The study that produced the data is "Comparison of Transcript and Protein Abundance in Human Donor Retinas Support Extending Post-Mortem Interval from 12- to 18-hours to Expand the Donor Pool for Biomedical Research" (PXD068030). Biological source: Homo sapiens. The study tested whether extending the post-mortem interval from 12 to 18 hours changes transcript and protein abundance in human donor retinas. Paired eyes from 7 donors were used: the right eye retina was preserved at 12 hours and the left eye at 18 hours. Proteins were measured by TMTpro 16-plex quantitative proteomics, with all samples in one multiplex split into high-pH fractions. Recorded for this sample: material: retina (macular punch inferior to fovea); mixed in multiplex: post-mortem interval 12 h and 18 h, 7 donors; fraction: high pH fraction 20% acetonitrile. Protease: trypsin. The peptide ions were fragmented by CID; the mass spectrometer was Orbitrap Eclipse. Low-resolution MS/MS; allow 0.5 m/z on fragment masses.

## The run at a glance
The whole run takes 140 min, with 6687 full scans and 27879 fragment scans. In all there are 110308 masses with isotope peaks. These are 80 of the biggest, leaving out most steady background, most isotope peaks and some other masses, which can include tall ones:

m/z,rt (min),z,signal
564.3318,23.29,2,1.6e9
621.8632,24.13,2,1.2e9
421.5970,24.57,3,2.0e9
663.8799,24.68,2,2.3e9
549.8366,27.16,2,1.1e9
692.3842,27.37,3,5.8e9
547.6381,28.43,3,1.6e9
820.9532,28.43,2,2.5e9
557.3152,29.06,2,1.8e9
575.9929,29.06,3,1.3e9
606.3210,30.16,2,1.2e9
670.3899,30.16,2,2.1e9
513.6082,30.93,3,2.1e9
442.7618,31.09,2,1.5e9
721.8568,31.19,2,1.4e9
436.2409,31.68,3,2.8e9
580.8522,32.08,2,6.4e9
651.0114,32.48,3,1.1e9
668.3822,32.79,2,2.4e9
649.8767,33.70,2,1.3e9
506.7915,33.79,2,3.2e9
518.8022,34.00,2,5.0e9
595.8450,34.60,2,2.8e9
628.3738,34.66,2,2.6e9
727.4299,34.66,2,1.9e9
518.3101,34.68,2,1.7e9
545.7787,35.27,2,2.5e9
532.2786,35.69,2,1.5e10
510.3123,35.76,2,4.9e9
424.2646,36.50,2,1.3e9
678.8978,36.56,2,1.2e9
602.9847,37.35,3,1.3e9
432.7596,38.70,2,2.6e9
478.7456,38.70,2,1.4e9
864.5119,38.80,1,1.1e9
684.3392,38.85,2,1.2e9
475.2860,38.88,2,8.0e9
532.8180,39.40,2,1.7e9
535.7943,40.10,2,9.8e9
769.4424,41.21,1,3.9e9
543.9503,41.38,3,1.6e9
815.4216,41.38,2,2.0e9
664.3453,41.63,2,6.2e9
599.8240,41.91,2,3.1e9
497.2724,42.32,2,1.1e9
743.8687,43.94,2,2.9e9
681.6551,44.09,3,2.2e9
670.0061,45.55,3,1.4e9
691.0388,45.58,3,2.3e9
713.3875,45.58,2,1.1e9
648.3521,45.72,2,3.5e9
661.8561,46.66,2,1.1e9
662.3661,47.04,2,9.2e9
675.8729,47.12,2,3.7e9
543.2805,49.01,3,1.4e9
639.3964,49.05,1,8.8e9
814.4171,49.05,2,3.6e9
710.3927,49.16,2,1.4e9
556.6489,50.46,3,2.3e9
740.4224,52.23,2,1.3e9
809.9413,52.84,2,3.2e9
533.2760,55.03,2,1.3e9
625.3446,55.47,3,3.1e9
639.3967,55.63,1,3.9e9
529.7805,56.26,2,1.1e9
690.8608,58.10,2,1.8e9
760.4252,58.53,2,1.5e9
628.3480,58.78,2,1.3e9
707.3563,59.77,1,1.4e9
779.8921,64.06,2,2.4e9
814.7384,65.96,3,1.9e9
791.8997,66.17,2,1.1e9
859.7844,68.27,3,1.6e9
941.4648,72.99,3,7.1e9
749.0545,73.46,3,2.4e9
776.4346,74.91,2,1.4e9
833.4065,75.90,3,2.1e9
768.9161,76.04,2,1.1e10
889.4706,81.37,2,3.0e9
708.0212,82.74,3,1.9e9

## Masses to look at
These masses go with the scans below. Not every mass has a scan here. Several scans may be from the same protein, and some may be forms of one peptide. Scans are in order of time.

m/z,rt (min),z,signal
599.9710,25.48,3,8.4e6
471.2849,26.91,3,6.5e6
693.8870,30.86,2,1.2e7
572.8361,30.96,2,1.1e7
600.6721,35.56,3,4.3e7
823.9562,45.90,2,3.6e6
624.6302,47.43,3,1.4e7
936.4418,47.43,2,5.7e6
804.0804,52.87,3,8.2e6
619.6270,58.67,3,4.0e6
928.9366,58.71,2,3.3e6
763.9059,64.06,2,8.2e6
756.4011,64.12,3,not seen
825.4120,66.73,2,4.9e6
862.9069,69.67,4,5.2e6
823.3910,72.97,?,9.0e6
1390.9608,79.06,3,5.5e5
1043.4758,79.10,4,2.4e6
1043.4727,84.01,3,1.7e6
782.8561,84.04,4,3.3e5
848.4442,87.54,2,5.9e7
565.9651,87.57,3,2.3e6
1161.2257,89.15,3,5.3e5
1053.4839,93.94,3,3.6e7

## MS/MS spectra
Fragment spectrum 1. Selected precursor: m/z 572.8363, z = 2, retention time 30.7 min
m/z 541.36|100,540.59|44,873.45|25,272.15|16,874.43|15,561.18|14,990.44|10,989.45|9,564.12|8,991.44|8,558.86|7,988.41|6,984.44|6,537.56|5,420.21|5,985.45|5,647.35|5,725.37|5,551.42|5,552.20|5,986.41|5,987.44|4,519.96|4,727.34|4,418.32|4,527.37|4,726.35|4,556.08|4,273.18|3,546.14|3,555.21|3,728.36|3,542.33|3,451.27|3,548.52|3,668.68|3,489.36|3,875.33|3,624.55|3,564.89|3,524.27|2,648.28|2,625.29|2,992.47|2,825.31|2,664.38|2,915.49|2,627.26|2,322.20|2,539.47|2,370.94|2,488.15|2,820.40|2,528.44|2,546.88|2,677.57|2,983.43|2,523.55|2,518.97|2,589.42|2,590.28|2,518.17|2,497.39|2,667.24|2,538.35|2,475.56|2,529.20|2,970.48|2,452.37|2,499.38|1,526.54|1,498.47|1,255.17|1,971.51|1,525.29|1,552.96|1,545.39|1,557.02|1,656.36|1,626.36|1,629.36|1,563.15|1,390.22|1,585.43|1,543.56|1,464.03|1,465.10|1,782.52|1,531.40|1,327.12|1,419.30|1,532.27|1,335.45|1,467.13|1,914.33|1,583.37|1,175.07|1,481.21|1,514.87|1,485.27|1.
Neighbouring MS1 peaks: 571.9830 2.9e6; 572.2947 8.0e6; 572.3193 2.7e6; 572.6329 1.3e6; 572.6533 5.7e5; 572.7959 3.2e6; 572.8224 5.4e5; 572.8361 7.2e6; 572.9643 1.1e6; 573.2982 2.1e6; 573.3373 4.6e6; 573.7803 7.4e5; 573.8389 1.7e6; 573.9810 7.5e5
Matches:
#1 (+304.21)-IASAPEPR | 90%
From: Coiled-coil and C2 domain-containing protein 1A (CC2D1A, Q6P1N0)
Matched peaks:
ion	m/z
y2	272.15
y7	727.34
b1	418.32
b2	489.36
b4	647.35
b6	873.45
prec-H2O++	564.12
b1 M+1	419.30
b4 M+1	648.28
b6 M+1	874.43

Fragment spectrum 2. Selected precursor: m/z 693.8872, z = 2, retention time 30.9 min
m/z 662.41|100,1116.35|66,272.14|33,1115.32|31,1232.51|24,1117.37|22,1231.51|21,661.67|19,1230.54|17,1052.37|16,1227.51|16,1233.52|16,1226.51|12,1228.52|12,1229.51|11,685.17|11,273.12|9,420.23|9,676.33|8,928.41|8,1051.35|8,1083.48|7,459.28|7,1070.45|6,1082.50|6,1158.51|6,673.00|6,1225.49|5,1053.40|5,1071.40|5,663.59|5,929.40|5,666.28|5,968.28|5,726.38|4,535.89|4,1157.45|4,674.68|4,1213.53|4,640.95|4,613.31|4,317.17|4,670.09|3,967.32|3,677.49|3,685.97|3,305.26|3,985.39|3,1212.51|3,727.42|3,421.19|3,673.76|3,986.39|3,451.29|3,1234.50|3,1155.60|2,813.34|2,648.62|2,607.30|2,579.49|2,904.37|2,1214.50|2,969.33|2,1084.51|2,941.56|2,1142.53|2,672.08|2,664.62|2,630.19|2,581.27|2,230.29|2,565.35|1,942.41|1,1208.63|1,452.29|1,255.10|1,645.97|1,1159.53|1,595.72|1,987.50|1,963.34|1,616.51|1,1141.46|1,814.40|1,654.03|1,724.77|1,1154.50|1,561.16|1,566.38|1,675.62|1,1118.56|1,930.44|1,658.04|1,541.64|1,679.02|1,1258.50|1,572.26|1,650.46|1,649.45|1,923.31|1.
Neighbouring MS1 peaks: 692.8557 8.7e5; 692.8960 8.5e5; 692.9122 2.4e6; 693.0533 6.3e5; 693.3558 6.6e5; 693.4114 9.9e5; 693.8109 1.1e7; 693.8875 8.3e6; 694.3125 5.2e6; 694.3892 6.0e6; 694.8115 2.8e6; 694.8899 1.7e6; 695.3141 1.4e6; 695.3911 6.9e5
Matches:
#1 (+304.21)-PGPGLSQEAAR | 90%
From: Coiled-coil and C2 domain-containing protein 1A (CC2D1A, Q6P1N0)
Matched peaks:
ion	m/z
y3	317.17
y9	928.41
y10	985.39
b2	459.28
b4	613.31
b5	726.38
b8	1070.45
b10	1212.51
y10-H2O	967.32
b8-H2O	1052.37
prec-H2O++	685.17
y9 M+1	929.40
b8 M+1	1071.40

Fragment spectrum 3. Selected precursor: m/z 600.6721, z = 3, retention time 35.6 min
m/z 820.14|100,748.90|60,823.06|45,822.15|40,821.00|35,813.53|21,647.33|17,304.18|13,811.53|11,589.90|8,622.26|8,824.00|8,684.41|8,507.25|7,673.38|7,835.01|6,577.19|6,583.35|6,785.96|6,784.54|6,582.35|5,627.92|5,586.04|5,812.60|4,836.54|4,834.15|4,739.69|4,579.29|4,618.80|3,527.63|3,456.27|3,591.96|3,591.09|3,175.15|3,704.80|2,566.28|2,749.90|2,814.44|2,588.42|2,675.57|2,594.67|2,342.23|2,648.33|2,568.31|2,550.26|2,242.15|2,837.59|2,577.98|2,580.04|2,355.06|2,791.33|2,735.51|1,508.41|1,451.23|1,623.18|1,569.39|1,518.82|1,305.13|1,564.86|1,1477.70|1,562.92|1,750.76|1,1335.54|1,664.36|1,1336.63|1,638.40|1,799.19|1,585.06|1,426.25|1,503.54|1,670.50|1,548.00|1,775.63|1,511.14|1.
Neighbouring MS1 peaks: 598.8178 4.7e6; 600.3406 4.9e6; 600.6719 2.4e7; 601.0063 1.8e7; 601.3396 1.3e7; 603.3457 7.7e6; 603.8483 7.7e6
Matches:
#1 (+304.21)-SDDK(+304.21)VTLEER | 99%
From: Complement C3 (C3, P01024)
Matched peaks:
ion	m/z
y1	175.15
y2	304.18
y7++	589.90
y9++	704.80
b2	507.25
b3	622.26
b5++	577.19
b6++	627.92
b7++	684.41
b8++	748.90
b9++	813.53
b6-H2O++	618.80
b7-H2O++	675.57
y5 or y8++	647.33
prec-H2O+++	594.67
b2 M+1	508.41
b3 M+1	623.18

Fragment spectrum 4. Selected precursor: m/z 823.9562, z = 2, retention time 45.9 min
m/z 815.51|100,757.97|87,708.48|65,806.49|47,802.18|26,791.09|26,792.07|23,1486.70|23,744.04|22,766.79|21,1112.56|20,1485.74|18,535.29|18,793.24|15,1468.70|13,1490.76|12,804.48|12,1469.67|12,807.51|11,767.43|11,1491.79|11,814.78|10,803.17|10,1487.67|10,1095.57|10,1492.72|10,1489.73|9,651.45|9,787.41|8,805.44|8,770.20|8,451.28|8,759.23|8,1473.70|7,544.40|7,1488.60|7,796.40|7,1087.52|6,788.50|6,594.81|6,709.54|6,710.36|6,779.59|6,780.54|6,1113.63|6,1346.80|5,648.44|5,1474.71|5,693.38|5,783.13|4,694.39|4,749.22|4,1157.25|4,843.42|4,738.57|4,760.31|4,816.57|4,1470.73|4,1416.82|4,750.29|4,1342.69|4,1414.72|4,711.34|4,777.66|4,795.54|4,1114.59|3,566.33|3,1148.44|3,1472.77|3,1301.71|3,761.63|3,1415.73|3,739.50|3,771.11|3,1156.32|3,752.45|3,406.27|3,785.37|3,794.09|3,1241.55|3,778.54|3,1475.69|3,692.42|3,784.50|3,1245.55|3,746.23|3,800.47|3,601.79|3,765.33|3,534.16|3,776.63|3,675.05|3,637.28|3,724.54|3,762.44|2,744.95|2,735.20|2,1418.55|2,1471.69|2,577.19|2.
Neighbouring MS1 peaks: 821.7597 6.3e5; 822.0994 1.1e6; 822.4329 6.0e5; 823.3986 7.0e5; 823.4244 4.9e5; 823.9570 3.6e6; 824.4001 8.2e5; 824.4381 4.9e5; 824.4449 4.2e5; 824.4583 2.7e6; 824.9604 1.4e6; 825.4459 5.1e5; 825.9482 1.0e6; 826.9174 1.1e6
Matches:
#1 (+304.21)-TELRPGETLNVN | 99%
From: Complement C3 (C3, P01024)
Matched peaks:
ion	m/z
y7	746.23
y8	843.42
y10	1112.56
y11	1241.55
b1	406.27
b2	535.29
b3	648.44
b4	804.48
b7	1087.52
b9	1301.71
b9++	651.45
b10++	708.48
b11++	757.97
y10-NH3	1095.57
b4-NH3	787.41
a4	776.63
prec-H2O++	814.78
y10 M+1	1113.63

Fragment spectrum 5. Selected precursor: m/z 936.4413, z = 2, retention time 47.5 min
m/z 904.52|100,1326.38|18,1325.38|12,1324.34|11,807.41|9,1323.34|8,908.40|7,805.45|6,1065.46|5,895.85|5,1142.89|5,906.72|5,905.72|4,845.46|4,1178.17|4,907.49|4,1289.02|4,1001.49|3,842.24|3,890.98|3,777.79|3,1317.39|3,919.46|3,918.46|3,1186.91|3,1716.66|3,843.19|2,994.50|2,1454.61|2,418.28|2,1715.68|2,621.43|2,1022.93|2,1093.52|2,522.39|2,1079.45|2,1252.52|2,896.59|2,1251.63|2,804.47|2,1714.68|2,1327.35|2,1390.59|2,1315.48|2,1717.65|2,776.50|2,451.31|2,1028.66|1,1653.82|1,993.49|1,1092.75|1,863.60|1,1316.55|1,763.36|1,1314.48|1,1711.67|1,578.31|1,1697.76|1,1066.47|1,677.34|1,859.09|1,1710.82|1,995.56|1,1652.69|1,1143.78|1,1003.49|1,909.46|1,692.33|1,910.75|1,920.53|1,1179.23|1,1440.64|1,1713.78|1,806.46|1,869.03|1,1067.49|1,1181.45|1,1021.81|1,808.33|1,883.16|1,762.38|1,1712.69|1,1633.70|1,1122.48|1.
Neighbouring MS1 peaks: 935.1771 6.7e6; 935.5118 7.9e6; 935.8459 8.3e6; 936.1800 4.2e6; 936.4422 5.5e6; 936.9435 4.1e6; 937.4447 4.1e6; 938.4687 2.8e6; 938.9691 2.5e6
Matches:
#1 (+304.21)-LC(+57.02)NDLM(+15.99)NC(+57.02)VQER | 90%
From: Protein kinase C and casein kinase substrate in neurons protein 1 (PACSIN1, Q9BY11)
Matched peaks:
ion	m/z
y6	805.45
y8	1065.46
y11	1454.61
b1	418.28
b4	807.41
b8-H2O	1323.34
b8-NH3	1324.34
y6 M+1	806.46
b4 M+1	808.33
y8 M+1	1066.47

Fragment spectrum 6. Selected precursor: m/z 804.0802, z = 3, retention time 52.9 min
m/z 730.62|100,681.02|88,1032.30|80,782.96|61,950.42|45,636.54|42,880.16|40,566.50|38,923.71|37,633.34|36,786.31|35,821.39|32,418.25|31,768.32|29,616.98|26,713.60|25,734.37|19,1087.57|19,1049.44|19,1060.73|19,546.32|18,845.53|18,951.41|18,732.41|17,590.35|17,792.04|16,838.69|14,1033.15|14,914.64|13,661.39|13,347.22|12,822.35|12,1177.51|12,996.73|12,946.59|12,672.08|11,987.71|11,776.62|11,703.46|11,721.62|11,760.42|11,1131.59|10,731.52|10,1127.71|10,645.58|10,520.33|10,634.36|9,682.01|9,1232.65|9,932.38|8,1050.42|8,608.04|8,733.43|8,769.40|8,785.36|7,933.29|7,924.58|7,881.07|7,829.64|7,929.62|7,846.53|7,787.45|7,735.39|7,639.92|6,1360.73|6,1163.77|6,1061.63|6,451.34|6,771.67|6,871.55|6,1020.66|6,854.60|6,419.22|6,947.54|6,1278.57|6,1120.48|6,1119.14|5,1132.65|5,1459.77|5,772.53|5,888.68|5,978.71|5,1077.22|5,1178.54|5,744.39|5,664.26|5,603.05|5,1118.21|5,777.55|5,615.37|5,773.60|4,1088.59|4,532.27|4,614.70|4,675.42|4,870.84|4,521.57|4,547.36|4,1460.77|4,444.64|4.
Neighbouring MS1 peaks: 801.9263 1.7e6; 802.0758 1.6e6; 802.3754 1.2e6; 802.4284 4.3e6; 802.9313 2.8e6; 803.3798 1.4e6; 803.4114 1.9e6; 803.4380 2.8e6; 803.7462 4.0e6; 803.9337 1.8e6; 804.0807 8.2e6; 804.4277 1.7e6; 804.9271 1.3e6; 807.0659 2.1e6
Matches:
#1 (+304.21)-AEGVALTNATGAVESTSQAGDR picked at isotope +1 | 99%
From: Protein kinase C and casein kinase substrate in neurons protein 1 (PACSIN1, Q9BY11)
Matched peaks:
ion	m/z
y3	347.22
y4	418.25
y5	546.32
y6	633.34
y7	734.37
y8	821.39
y9	950.42
y10	1049.44
y11	1120.48
y12	1177.51
y13	1278.57
y13++	639.92
y14++	675.42
y16++	782.96
b4	661.39
b6	845.53
b7	946.59
b9	1131.59
b9++	566.50
b10	1232.65
b10++	616.98
b11++	645.58
b12	1360.73
b12++	681.02
b13	1459.77
b13++	730.62
b15++	838.69
b18++	996.73
b19++	1032.30
b21++	1118.21
y6-H2O	615.37
b11-H2O++	636.54
b12-H2O++	672.08
b13-H2O++	721.62
b16-H2O++	880.16
b17-H2O++	923.71
b18-H2O++	987.71
b5 or y15++	732.41
b17++ or y9-H2O	932.38
b20++ or b8	1060.73
y4 M+1	419.22
y5 M+1	547.36
y6 M+1	634.36
y7 M+1	735.39
y8 M+1	822.35
b6 M+1	846.53
b7 M+1	947.54
y9 M+1	951.41
y10 M+1	1050.42
b9 M+1	1132.65
y12 M+1	1178.54
b13 M+1	1460.77

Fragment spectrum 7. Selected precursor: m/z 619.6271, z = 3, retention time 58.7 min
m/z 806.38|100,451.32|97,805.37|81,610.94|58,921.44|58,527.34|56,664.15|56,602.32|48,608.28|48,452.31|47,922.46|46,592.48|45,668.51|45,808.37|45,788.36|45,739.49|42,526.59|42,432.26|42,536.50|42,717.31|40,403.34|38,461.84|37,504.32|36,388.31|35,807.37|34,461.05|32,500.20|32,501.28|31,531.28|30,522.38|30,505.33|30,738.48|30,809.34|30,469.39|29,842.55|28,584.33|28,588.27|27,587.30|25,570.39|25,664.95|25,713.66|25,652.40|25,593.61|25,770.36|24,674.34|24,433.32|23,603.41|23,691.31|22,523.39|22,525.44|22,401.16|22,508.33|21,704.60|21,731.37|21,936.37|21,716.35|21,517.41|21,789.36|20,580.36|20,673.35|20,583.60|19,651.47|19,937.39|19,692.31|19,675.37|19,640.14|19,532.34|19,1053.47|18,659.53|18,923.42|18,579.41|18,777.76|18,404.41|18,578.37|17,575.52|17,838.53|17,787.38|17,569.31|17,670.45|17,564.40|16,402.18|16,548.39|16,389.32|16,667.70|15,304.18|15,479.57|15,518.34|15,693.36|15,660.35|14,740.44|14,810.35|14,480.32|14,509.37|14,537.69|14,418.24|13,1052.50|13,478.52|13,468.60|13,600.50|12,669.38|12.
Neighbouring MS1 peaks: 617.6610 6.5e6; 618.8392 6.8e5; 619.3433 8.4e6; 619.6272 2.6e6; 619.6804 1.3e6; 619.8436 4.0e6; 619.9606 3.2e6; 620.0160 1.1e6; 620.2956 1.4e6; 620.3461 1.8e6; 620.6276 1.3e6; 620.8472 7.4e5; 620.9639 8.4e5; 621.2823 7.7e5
Matches:
#1 (+304.21)-LC(+57.02)N(+0.98)DLMNC(+57.02)VQER | 90%
From: Protein kinase C and casein kinase substrate in neurons protein 1 (PACSIN1, Q9BY11)
Matched peaks:
ion	m/z
y2	304.18
y3	432.26
y4	531.28
y5	691.31
y6	805.37
y6++	403.34
y7	936.37
y8++	525.44
b1	418.24
b2	578.37
b4	808.37
b5	921.44
b6	1052.50
b6++	526.59
b8++	664.15
b4 M+1	809.34

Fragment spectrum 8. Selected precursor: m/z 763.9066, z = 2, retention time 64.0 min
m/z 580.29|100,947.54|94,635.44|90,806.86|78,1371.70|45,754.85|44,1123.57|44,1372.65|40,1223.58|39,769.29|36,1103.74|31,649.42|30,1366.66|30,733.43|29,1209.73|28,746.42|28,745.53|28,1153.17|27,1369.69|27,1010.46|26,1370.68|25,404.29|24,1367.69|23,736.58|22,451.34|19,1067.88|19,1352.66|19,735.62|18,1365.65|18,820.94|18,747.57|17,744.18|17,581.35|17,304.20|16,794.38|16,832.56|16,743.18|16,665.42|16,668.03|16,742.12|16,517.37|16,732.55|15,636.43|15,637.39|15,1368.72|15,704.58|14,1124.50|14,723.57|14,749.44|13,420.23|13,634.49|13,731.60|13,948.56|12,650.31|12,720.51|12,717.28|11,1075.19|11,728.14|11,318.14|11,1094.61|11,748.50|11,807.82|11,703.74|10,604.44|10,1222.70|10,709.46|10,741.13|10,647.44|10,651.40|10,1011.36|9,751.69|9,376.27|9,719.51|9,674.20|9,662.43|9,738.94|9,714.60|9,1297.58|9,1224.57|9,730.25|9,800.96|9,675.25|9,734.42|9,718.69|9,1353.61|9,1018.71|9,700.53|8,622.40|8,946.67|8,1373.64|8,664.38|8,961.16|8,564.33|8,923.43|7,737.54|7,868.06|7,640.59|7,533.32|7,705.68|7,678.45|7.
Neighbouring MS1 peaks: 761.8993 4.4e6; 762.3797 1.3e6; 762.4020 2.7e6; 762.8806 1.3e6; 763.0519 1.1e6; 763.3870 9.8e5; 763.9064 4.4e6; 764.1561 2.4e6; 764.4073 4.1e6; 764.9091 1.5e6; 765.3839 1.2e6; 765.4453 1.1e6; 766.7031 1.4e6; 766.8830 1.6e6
Matches:
#1 (+304.21)-VLSEVDFEER | 99%
From: Protein capicua homolog (CIC, Q96RK0)
Matched peaks:
ion	m/z
y2	304.20
y4	580.29
y6	794.38
y7	923.43
y8	1010.46
y9	1123.57
b1	404.29
b2	517.37
b3	604.44
b4	733.43
b5	832.56
b6	947.54
b7	1094.61
b8	1223.58
b9	1352.66
a1	376.27
prec-H2O++	754.85
y4 M+1	581.35
b4 M+1	734.42
b6 M+1	948.56
y8 M+1	1011.36
y9 M+1	1124.50
b8 M+1	1224.57
b9 M+1	1353.61

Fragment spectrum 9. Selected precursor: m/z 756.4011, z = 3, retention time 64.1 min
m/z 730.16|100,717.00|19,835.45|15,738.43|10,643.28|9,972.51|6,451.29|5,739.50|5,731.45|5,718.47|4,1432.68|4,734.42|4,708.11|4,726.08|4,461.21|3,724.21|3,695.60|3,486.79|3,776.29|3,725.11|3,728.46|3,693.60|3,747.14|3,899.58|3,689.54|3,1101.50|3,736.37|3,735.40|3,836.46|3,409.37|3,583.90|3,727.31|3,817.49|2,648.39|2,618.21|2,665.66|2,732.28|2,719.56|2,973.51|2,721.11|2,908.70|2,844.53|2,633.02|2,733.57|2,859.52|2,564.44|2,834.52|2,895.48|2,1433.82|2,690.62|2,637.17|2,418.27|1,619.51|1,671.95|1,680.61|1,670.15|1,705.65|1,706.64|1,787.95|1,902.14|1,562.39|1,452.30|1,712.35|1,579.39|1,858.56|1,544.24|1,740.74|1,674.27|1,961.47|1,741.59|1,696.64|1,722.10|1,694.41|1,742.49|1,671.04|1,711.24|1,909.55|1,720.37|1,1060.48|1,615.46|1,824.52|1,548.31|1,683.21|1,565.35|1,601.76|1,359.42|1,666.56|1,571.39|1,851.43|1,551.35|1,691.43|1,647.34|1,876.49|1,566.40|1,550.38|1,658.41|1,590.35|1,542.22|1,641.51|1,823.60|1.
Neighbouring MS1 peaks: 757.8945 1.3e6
Matches:
#1 (+304.21)-TAATSVPAYEPLDSLDR(+0.98)R | 25%
From: RNA-binding protein 15 (RBM15, Q96T37), if the peptide is right
Matched peaks:
ion	m/z
y8	972.51
y8++	486.79
y9	1101.50
y12	1432.68
y12++	717.00
b5	736.37
b6	835.45
b9++	583.90
b10++	648.39
b5-H2O	718.47
b6-H2O	817.49
b5-H2O M+1	719.56
b6 M+1	836.46
y8 M+1	973.51
y12 M+1	1433.82

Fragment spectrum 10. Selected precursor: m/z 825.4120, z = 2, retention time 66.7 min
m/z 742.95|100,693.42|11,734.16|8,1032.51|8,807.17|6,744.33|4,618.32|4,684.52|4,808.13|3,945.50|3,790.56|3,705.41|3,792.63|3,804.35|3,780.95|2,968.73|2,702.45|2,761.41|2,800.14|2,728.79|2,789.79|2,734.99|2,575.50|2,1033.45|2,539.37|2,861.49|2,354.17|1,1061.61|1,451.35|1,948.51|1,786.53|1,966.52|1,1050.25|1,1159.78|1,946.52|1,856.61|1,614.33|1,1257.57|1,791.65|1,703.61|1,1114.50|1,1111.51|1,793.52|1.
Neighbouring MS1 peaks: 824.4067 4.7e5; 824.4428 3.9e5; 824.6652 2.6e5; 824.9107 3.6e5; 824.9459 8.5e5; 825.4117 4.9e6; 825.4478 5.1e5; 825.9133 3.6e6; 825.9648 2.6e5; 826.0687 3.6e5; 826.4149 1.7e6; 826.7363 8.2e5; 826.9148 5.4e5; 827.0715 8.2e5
Matches:
#1 (+304.21)-AYYENSPQQVF | 85%
From: Complement C3 (C3, P01024)
Matched peaks:
ion	m/z
y5	618.32
y6	705.41
b3	702.45
b5	945.50
b6	1032.51
b3-H2O	684.52
b3 M+1	703.61
b5 M+1	946.52
b6 M+1	1033.45

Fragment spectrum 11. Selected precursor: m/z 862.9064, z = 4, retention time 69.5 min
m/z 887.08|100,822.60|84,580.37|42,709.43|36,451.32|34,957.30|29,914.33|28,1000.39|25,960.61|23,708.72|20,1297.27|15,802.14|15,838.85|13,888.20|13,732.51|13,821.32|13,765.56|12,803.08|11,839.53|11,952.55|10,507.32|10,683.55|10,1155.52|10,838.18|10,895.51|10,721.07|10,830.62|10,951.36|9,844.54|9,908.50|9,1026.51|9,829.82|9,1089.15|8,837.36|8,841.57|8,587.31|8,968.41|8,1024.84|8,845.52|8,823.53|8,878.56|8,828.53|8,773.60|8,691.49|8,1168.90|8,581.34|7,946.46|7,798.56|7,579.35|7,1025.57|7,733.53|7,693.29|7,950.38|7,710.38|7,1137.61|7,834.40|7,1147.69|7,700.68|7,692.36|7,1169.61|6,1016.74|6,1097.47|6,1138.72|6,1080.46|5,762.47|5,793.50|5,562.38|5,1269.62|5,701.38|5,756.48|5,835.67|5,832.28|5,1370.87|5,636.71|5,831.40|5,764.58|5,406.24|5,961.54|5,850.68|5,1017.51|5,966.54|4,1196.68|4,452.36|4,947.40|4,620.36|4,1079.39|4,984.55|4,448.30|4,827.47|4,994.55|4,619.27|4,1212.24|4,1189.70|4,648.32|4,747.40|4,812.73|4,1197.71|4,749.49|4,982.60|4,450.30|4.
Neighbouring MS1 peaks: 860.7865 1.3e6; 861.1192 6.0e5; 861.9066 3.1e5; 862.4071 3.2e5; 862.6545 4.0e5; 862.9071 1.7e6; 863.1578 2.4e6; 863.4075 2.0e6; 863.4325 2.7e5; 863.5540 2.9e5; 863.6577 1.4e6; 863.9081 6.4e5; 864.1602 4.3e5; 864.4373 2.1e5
Matches:
#1 (+304.21)-TTPQYMENM(+15.99)EQVFEQC(+57.02)QQFEEK(+304.21) | 98%
From: Protein kinase C and casein kinase substrate in neurons protein 1 (PACSIN1, Q9BY11)
Matched peaks:
ion	m/z
y1	451.32
y2	580.37
y3	709.43
y5	984.55
y9++	765.56
y12++	952.55
y15++	1147.69
y16++	1212.24
b1	406.24
b2	507.32
b4	732.51
b5	895.51
b6	1026.51
b7	1155.52
b8	1269.62
b11++	837.36
b12++	887.08
b13++	960.61
b14++	1024.84
b15++	1089.15
b18++	1297.27
y2-H2O	562.38
y5-H2O	966.54
y1 M+1	452.36
y2 M+1	581.34
y3 M+1	710.38
b4 M+1	733.53

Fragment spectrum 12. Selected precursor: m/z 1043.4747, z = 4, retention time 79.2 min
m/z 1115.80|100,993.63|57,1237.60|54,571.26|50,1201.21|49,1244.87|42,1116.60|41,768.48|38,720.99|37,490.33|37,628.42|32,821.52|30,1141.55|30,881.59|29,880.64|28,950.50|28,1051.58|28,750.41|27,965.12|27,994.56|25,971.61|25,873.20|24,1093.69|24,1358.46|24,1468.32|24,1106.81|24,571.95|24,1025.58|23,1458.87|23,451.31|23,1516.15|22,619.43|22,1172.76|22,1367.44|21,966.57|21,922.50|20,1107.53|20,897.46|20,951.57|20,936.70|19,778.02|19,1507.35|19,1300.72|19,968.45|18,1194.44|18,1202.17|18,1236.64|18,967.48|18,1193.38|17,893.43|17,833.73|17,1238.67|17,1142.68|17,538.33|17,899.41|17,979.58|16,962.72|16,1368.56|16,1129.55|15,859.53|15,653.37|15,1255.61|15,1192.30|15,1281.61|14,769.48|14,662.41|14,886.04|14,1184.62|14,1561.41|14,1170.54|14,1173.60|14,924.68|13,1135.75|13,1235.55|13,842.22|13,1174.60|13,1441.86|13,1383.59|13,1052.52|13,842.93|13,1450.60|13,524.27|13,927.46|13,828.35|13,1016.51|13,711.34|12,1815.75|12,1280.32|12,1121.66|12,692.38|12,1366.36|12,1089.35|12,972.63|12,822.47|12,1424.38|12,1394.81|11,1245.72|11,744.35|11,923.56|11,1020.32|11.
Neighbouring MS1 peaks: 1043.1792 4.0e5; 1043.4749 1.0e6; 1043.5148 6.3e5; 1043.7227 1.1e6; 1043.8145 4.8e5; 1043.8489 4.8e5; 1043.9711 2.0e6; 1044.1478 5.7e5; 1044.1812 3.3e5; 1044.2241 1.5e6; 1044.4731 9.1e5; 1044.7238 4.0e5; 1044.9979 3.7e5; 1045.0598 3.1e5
Matches:
#1 (+304.21)-GQPYATEWSDDESGNPFGGSETNGGANPFEDDSK(+304.21) | 99%
From: Protein kinase C and casein kinase substrate in neurons protein 1 (PACSIN1, Q9BY11)
Matched peaks:
ion	m/z
y1	451.31
y2	538.33
y3	653.37
y4	768.48
y5	897.46
y7	1141.55
y7++	571.26
y8	1255.61
y8++	628.42
y10	1383.59
y10++	692.38
y11++	720.99
y15++	936.70
y16++	965.12
y17++	993.63
y19++	1115.80
y20++	1172.76
y21++	1201.21
y22++	1244.87
y25++	1424.38
b2	490.33
b4	750.41
b5	821.52
b6	922.50
b7	1051.58
b8	1237.60
b17++	1093.69
b23++	1366.36
b24++	1394.81
b27++	1516.15
y12++ or b11++	778.02
b26++ or y26-H2O++	1458.87
y4 M+1	769.48
b5 M+1	822.47
b6 M+1	923.56
b7 M+1	1052.52
y7 M+1	1142.68
b8 M+1	1238.67

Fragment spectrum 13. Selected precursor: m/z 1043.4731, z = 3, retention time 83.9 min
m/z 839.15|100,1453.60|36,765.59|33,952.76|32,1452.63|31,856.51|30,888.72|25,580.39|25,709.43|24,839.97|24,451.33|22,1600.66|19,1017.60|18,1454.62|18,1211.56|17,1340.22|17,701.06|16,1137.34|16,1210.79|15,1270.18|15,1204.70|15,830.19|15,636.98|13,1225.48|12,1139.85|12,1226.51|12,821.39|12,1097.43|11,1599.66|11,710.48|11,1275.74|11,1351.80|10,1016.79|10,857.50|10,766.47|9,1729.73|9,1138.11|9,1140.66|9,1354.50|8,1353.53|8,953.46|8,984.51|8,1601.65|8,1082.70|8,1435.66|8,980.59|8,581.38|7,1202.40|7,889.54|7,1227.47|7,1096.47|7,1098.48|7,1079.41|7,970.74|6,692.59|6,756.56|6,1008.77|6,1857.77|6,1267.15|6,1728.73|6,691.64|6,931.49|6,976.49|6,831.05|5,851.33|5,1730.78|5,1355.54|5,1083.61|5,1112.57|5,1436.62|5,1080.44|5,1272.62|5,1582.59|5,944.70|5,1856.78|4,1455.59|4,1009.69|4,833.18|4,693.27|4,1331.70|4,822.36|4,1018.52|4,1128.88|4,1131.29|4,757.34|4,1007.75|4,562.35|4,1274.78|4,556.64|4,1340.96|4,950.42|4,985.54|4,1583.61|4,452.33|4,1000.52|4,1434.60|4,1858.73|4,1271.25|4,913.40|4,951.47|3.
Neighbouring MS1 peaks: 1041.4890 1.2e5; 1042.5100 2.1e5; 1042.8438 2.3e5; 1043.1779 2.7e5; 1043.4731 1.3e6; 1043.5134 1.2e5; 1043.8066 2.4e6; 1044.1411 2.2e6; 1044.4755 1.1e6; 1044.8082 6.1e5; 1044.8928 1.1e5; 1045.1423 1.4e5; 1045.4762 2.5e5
Relative to scan 11, the neutral mass is about 320.20 Da lighter. The peaks in common include scan 11's y1, y2, y3, y5, y9++ and y12++. Shifted by that mass, divided by the ion's charge: that scan's b18++ to 1137.34.
Matches:
#1 TTPQYMENMEQVFEQC(+57.02)QQFEEK(+304.21) | 99%
From: Protein kinase C and casein kinase substrate in neurons protein 1 (PACSIN1, Q9BY11)
Matched peaks:
ion	m/z
y1	451.33
y2	580.39
y3	709.43
y4	856.51
y5	984.51
y6	1112.57
y7	1272.62
y7++	636.98
y8++	701.06
y9++	765.59
y10++	839.15
y11++	888.72
y12++	952.76
y14++	1082.70
y15++	1139.85
b7	851.33
b9	1096.47
b10	1225.48
b11	1353.53
b12	1452.63
b13	1599.66
b14	1728.73
b15	1856.78
b18++	1137.34
b19++	1210.79
y2-H2O	562.35
b9-NH3	1079.41
b12-H2O	1434.60
y1 M+1	452.33
y2 M+1	581.38
y3 M+1	710.48
y4 M+1	857.50
y5 M+1	985.54
b9-NH3 M+1	1080.44
b11 M+1	1354.50
b15 M+1	1857.77

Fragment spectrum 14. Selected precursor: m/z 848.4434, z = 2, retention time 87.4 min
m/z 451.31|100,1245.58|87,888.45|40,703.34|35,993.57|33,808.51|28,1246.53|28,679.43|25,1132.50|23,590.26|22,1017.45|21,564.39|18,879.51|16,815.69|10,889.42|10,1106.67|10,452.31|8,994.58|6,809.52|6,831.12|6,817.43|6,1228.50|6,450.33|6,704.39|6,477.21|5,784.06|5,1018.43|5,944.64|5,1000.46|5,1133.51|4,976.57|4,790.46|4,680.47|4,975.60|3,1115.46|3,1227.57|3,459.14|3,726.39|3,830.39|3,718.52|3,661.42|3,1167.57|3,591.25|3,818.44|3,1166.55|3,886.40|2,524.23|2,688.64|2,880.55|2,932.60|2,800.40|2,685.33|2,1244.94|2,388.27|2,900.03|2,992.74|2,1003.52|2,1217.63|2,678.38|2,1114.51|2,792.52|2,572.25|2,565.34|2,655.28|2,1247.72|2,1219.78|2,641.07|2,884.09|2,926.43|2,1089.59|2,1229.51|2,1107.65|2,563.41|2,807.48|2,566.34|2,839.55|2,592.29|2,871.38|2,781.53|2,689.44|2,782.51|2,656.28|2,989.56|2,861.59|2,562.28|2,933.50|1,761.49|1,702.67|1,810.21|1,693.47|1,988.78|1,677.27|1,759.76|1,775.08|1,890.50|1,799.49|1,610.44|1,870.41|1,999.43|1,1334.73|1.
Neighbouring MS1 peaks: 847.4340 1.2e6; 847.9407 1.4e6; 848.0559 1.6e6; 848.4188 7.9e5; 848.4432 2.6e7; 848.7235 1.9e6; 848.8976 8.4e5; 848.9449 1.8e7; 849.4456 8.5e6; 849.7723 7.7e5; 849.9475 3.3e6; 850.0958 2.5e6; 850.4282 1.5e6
Matches:
#1 (+42.01)-SMTDLLNAEDIK(+304.21) | 99%
From: Parvalbumin alpha (PVALB, P20472)
Matched peaks:
ion	m/z
y1	451.31
y2	564.39
y3	679.43
y4	808.51
y5	879.51
y6	993.57
y7	1106.67
y10++	718.52
y11++	784.06
b4	477.21
b5	590.26
b6	703.34
b7	817.43
b8	888.45
b9	1017.45
b10	1132.50
b11	1245.58
y3-H2O	661.42
y4-H2O	790.46
y6-H2O	975.60
y6-NH3	976.57
b4-H2O	459.14
b6-H2O	685.33
b7-NH3	800.40
b9-NH3	1000.46
b10-H2O	1114.51
b10-NH3	1115.46
b11-H2O	1227.57
b11-NH3	1228.50
a11	1217.63
y1 M+1	452.31
y2 M+1	565.34
b5 M+1	591.25
y3 M+1	680.47
b6 M+1	704.39
y4 M+1	809.52
b7 M+1	818.44
y5 M+1	880.55
b8 M+1	889.42
y6 M+1	994.58
b9 M+1	1018.43
y7 M+1	1107.65
b10 M+1	1133.51
b11-NH3 M+1	1229.51
b11 M+1	1246.53

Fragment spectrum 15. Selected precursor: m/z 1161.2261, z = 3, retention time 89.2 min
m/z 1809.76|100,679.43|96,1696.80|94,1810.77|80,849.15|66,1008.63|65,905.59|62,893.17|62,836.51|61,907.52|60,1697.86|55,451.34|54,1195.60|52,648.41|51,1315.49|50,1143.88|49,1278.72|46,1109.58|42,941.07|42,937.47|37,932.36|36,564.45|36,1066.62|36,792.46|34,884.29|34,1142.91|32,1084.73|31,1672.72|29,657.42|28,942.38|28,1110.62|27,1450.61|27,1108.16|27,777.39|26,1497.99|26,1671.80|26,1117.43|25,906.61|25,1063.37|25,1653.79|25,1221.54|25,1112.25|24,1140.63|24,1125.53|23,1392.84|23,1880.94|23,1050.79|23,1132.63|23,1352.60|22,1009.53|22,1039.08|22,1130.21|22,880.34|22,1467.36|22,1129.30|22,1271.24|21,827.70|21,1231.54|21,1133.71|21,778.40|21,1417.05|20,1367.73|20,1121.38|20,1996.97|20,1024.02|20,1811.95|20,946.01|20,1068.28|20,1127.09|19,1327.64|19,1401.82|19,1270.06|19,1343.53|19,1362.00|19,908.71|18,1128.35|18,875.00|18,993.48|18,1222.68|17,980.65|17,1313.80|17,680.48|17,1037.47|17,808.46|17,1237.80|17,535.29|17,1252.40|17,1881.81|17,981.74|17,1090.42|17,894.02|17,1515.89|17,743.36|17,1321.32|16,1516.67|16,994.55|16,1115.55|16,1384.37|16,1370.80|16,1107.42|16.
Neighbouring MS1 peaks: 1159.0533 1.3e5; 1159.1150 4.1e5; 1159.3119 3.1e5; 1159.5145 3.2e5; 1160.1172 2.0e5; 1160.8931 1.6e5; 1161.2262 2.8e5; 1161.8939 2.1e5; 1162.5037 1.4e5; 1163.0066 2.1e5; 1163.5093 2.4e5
Matches:
#1 (+304.21)-MVIC(+57.02)EEEGDDDVIADDGFGTTDIDLK(+304.21) picked at isotope +1 | 99%
From: Protein capicua homolog (CIC, Q96RK0)
Matched peaks:
ion	m/z
y1	451.34
y2	564.45
y3	679.43
y4	792.46
y5	907.52
y6	1008.63
y7	1109.58
y9	1313.80
y9++	657.42
y10	1370.80
y11++	743.36
y13	1671.80
y13++	836.51
y14++	893.17
y15++	942.38
y19++	1143.88
y23++	1417.05
b2	535.29
b3	648.41
b4	808.46
b5	937.47
b6	1066.62
b7	1195.60
b9	1367.73
b12	1696.80
b13	1809.76
b13++	905.59
b14	1880.94
b14++	941.07
b17++	1084.73
b23++	1401.82
b25++	1515.89
y13-H2O	1653.79
b21-H2O++	1278.72
b23-H2O++	1392.84
y3 M+1	680.48
y5 M+1	908.71
y6 M+1	1009.53
y7 M+1	1110.62
y13 M+1	1672.72
b12 M+1	1697.86
b13 M+1	1810.77
b14 M+1	1881.81

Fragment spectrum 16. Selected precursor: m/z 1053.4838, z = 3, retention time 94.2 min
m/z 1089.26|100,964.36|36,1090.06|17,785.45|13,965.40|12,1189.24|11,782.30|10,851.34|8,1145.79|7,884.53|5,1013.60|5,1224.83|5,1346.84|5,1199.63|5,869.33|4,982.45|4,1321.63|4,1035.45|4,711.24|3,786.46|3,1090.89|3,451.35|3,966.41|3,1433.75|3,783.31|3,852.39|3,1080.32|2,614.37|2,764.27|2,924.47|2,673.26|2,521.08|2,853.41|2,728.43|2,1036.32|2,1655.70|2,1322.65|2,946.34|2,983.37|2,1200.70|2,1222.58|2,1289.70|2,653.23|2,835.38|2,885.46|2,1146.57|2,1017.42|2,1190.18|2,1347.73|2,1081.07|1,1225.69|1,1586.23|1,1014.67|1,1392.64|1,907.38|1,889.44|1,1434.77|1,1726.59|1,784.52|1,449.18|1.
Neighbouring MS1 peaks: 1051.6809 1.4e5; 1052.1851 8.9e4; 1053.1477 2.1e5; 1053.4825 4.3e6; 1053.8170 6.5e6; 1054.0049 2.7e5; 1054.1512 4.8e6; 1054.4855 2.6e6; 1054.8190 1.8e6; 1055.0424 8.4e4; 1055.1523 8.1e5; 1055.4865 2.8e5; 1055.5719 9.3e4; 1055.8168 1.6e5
Matches:
#1 (+42.01)-SSSYDEASLAPEETTDSFWEVGNYK(+304.21) | 99%
From: Protein kinase C and casein kinase substrate in neurons protein 1 (PACSIN1, Q9BY11)
Matched peaks:
ion	m/z
y1	451.35
y2	614.37
y4	785.45
y5	884.53
y6	1013.60
y7	1199.63
y9	1433.75
y16++	1089.26
y17++	1145.79
y18++	1189.24
y19++	1224.83
b6	711.24
b7	782.30
b8	869.33
b9	982.45
b7-H2O	764.27
b8-H2O	851.34
b9-H2O	964.36
b10-H2O	1035.45
b7 M+1	783.31
y4 M+1	786.46
b8-H2O M+1	852.39
y5 M+1	885.46
b9-H2O M+1	965.40
b9 M+1	983.37
y6 M+1	1014.67
b10-H2O M+1	1036.32
y7 M+1	1200.70
y9 M+1	1434.77

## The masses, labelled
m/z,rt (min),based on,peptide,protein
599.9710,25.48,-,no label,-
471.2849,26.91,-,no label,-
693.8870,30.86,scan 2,(+304.21)-PGPGLSQEAAR,CC2D1A
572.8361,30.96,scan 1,(+304.21)-IASAPEPR,CC2D1A
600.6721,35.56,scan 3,(+304.21)-SDDK(+304.21)VTLEER,C3
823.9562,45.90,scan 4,(+304.21)-TELRPGETLNVN,C3
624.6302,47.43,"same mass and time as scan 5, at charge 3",(+304.21)-LC(+57.02)NDLM(+15.99)NC(+57.02)VQER,PACSIN1
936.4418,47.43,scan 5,(+304.21)-LC(+57.02)NDLM(+15.99)NC(+57.02)VQER,PACSIN1
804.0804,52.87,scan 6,(+304.21)-AEGVALTNATGAVESTSQAGDR picked at isotope +1,PACSIN1
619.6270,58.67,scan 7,(+304.21)-LC(+57.02)N(+0.98)DLMNC(+57.02)VQER,PACSIN1
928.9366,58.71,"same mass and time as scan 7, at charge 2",(+304.21)-LC(+57.02)N(+0.98)DLMNC(+57.02)VQER,PACSIN1
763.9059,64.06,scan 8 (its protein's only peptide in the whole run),(+304.21)-VLSEVDFEER,CIC (rests on one peptide)
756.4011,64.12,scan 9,(+304.21)-TAATSVPAYEPLDSLDR(+0.98)R (only a guess),"RBM15, if the peptide is right"
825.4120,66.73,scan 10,(+304.21)-AYYENSPQQVF,C3
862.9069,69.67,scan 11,(+304.21)-TTPQYMENM(+15.99)EQVFEQC(+57.02)QQFEEK(+304.21),PACSIN1
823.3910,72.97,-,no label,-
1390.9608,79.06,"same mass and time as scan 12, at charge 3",(+304.21)-GQPYATEWSDDESGNPFGGSETNGGANPFEDDSK(+304.21),PACSIN1
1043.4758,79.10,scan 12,(+304.21)-GQPYATEWSDDESGNPFGGSETNGGANPFEDDSK(+304.21),PACSIN1
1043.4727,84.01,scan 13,TTPQYMENMEQVFEQC(+57.02)QQFEEK(+304.21),PACSIN1
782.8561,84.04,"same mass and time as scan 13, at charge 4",TTPQYMENMEQVFEQC(+57.02)QQFEEK(+304.21),PACSIN1
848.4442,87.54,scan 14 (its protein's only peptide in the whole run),(+42.01)-SMTDLLNAEDIK(+304.21),PVALB (rests on one peptide)
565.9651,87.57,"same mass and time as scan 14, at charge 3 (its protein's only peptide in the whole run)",(+42.01)-SMTDLLNAEDIK(+304.21),PVALB (rests on one peptide)
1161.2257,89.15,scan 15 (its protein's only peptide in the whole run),(+304.21)-MVIC(+57.02)EEEGDDDVIADDGFGTTDIDLK(+304.21) picked at isotope +1,CIC (rests on one peptide)
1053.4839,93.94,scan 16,(+42.01)-SSSYDEASLAPEETTDSFWEVGNYK(+304.21),PACSIN1

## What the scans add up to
- Scans 1 and 2: 2 peptides of Coiled-coil and C2 domain-containing protein 1A (CC2D1A, Q6P1N0). These scans cover residues 218-225 and 564-574 of its 951 residues.
- Scans 3, 4 and 10: 3 peptides of Complement C3 (C3, P01024). These scans cover residues 208-218, 463-474 and 1523-1532 of its 1663 residues.
- Scans 5, 6, 7, 11, 12, 13 and 16: 5 peptides of Protein kinase C and casein kinase substrate in neurons protein 1 (PACSIN1, Q9BY11). These scans cover residues 2-26, 38-49, 219-240, 323-344 and 353-386 of its 444 residues.
- Scans 8 and 15: 2 peptides of Protein capicua homolog (CIC, Q96RK0). These scans cover residues 1350-1375 and 2258-2267 of its 2517 residues.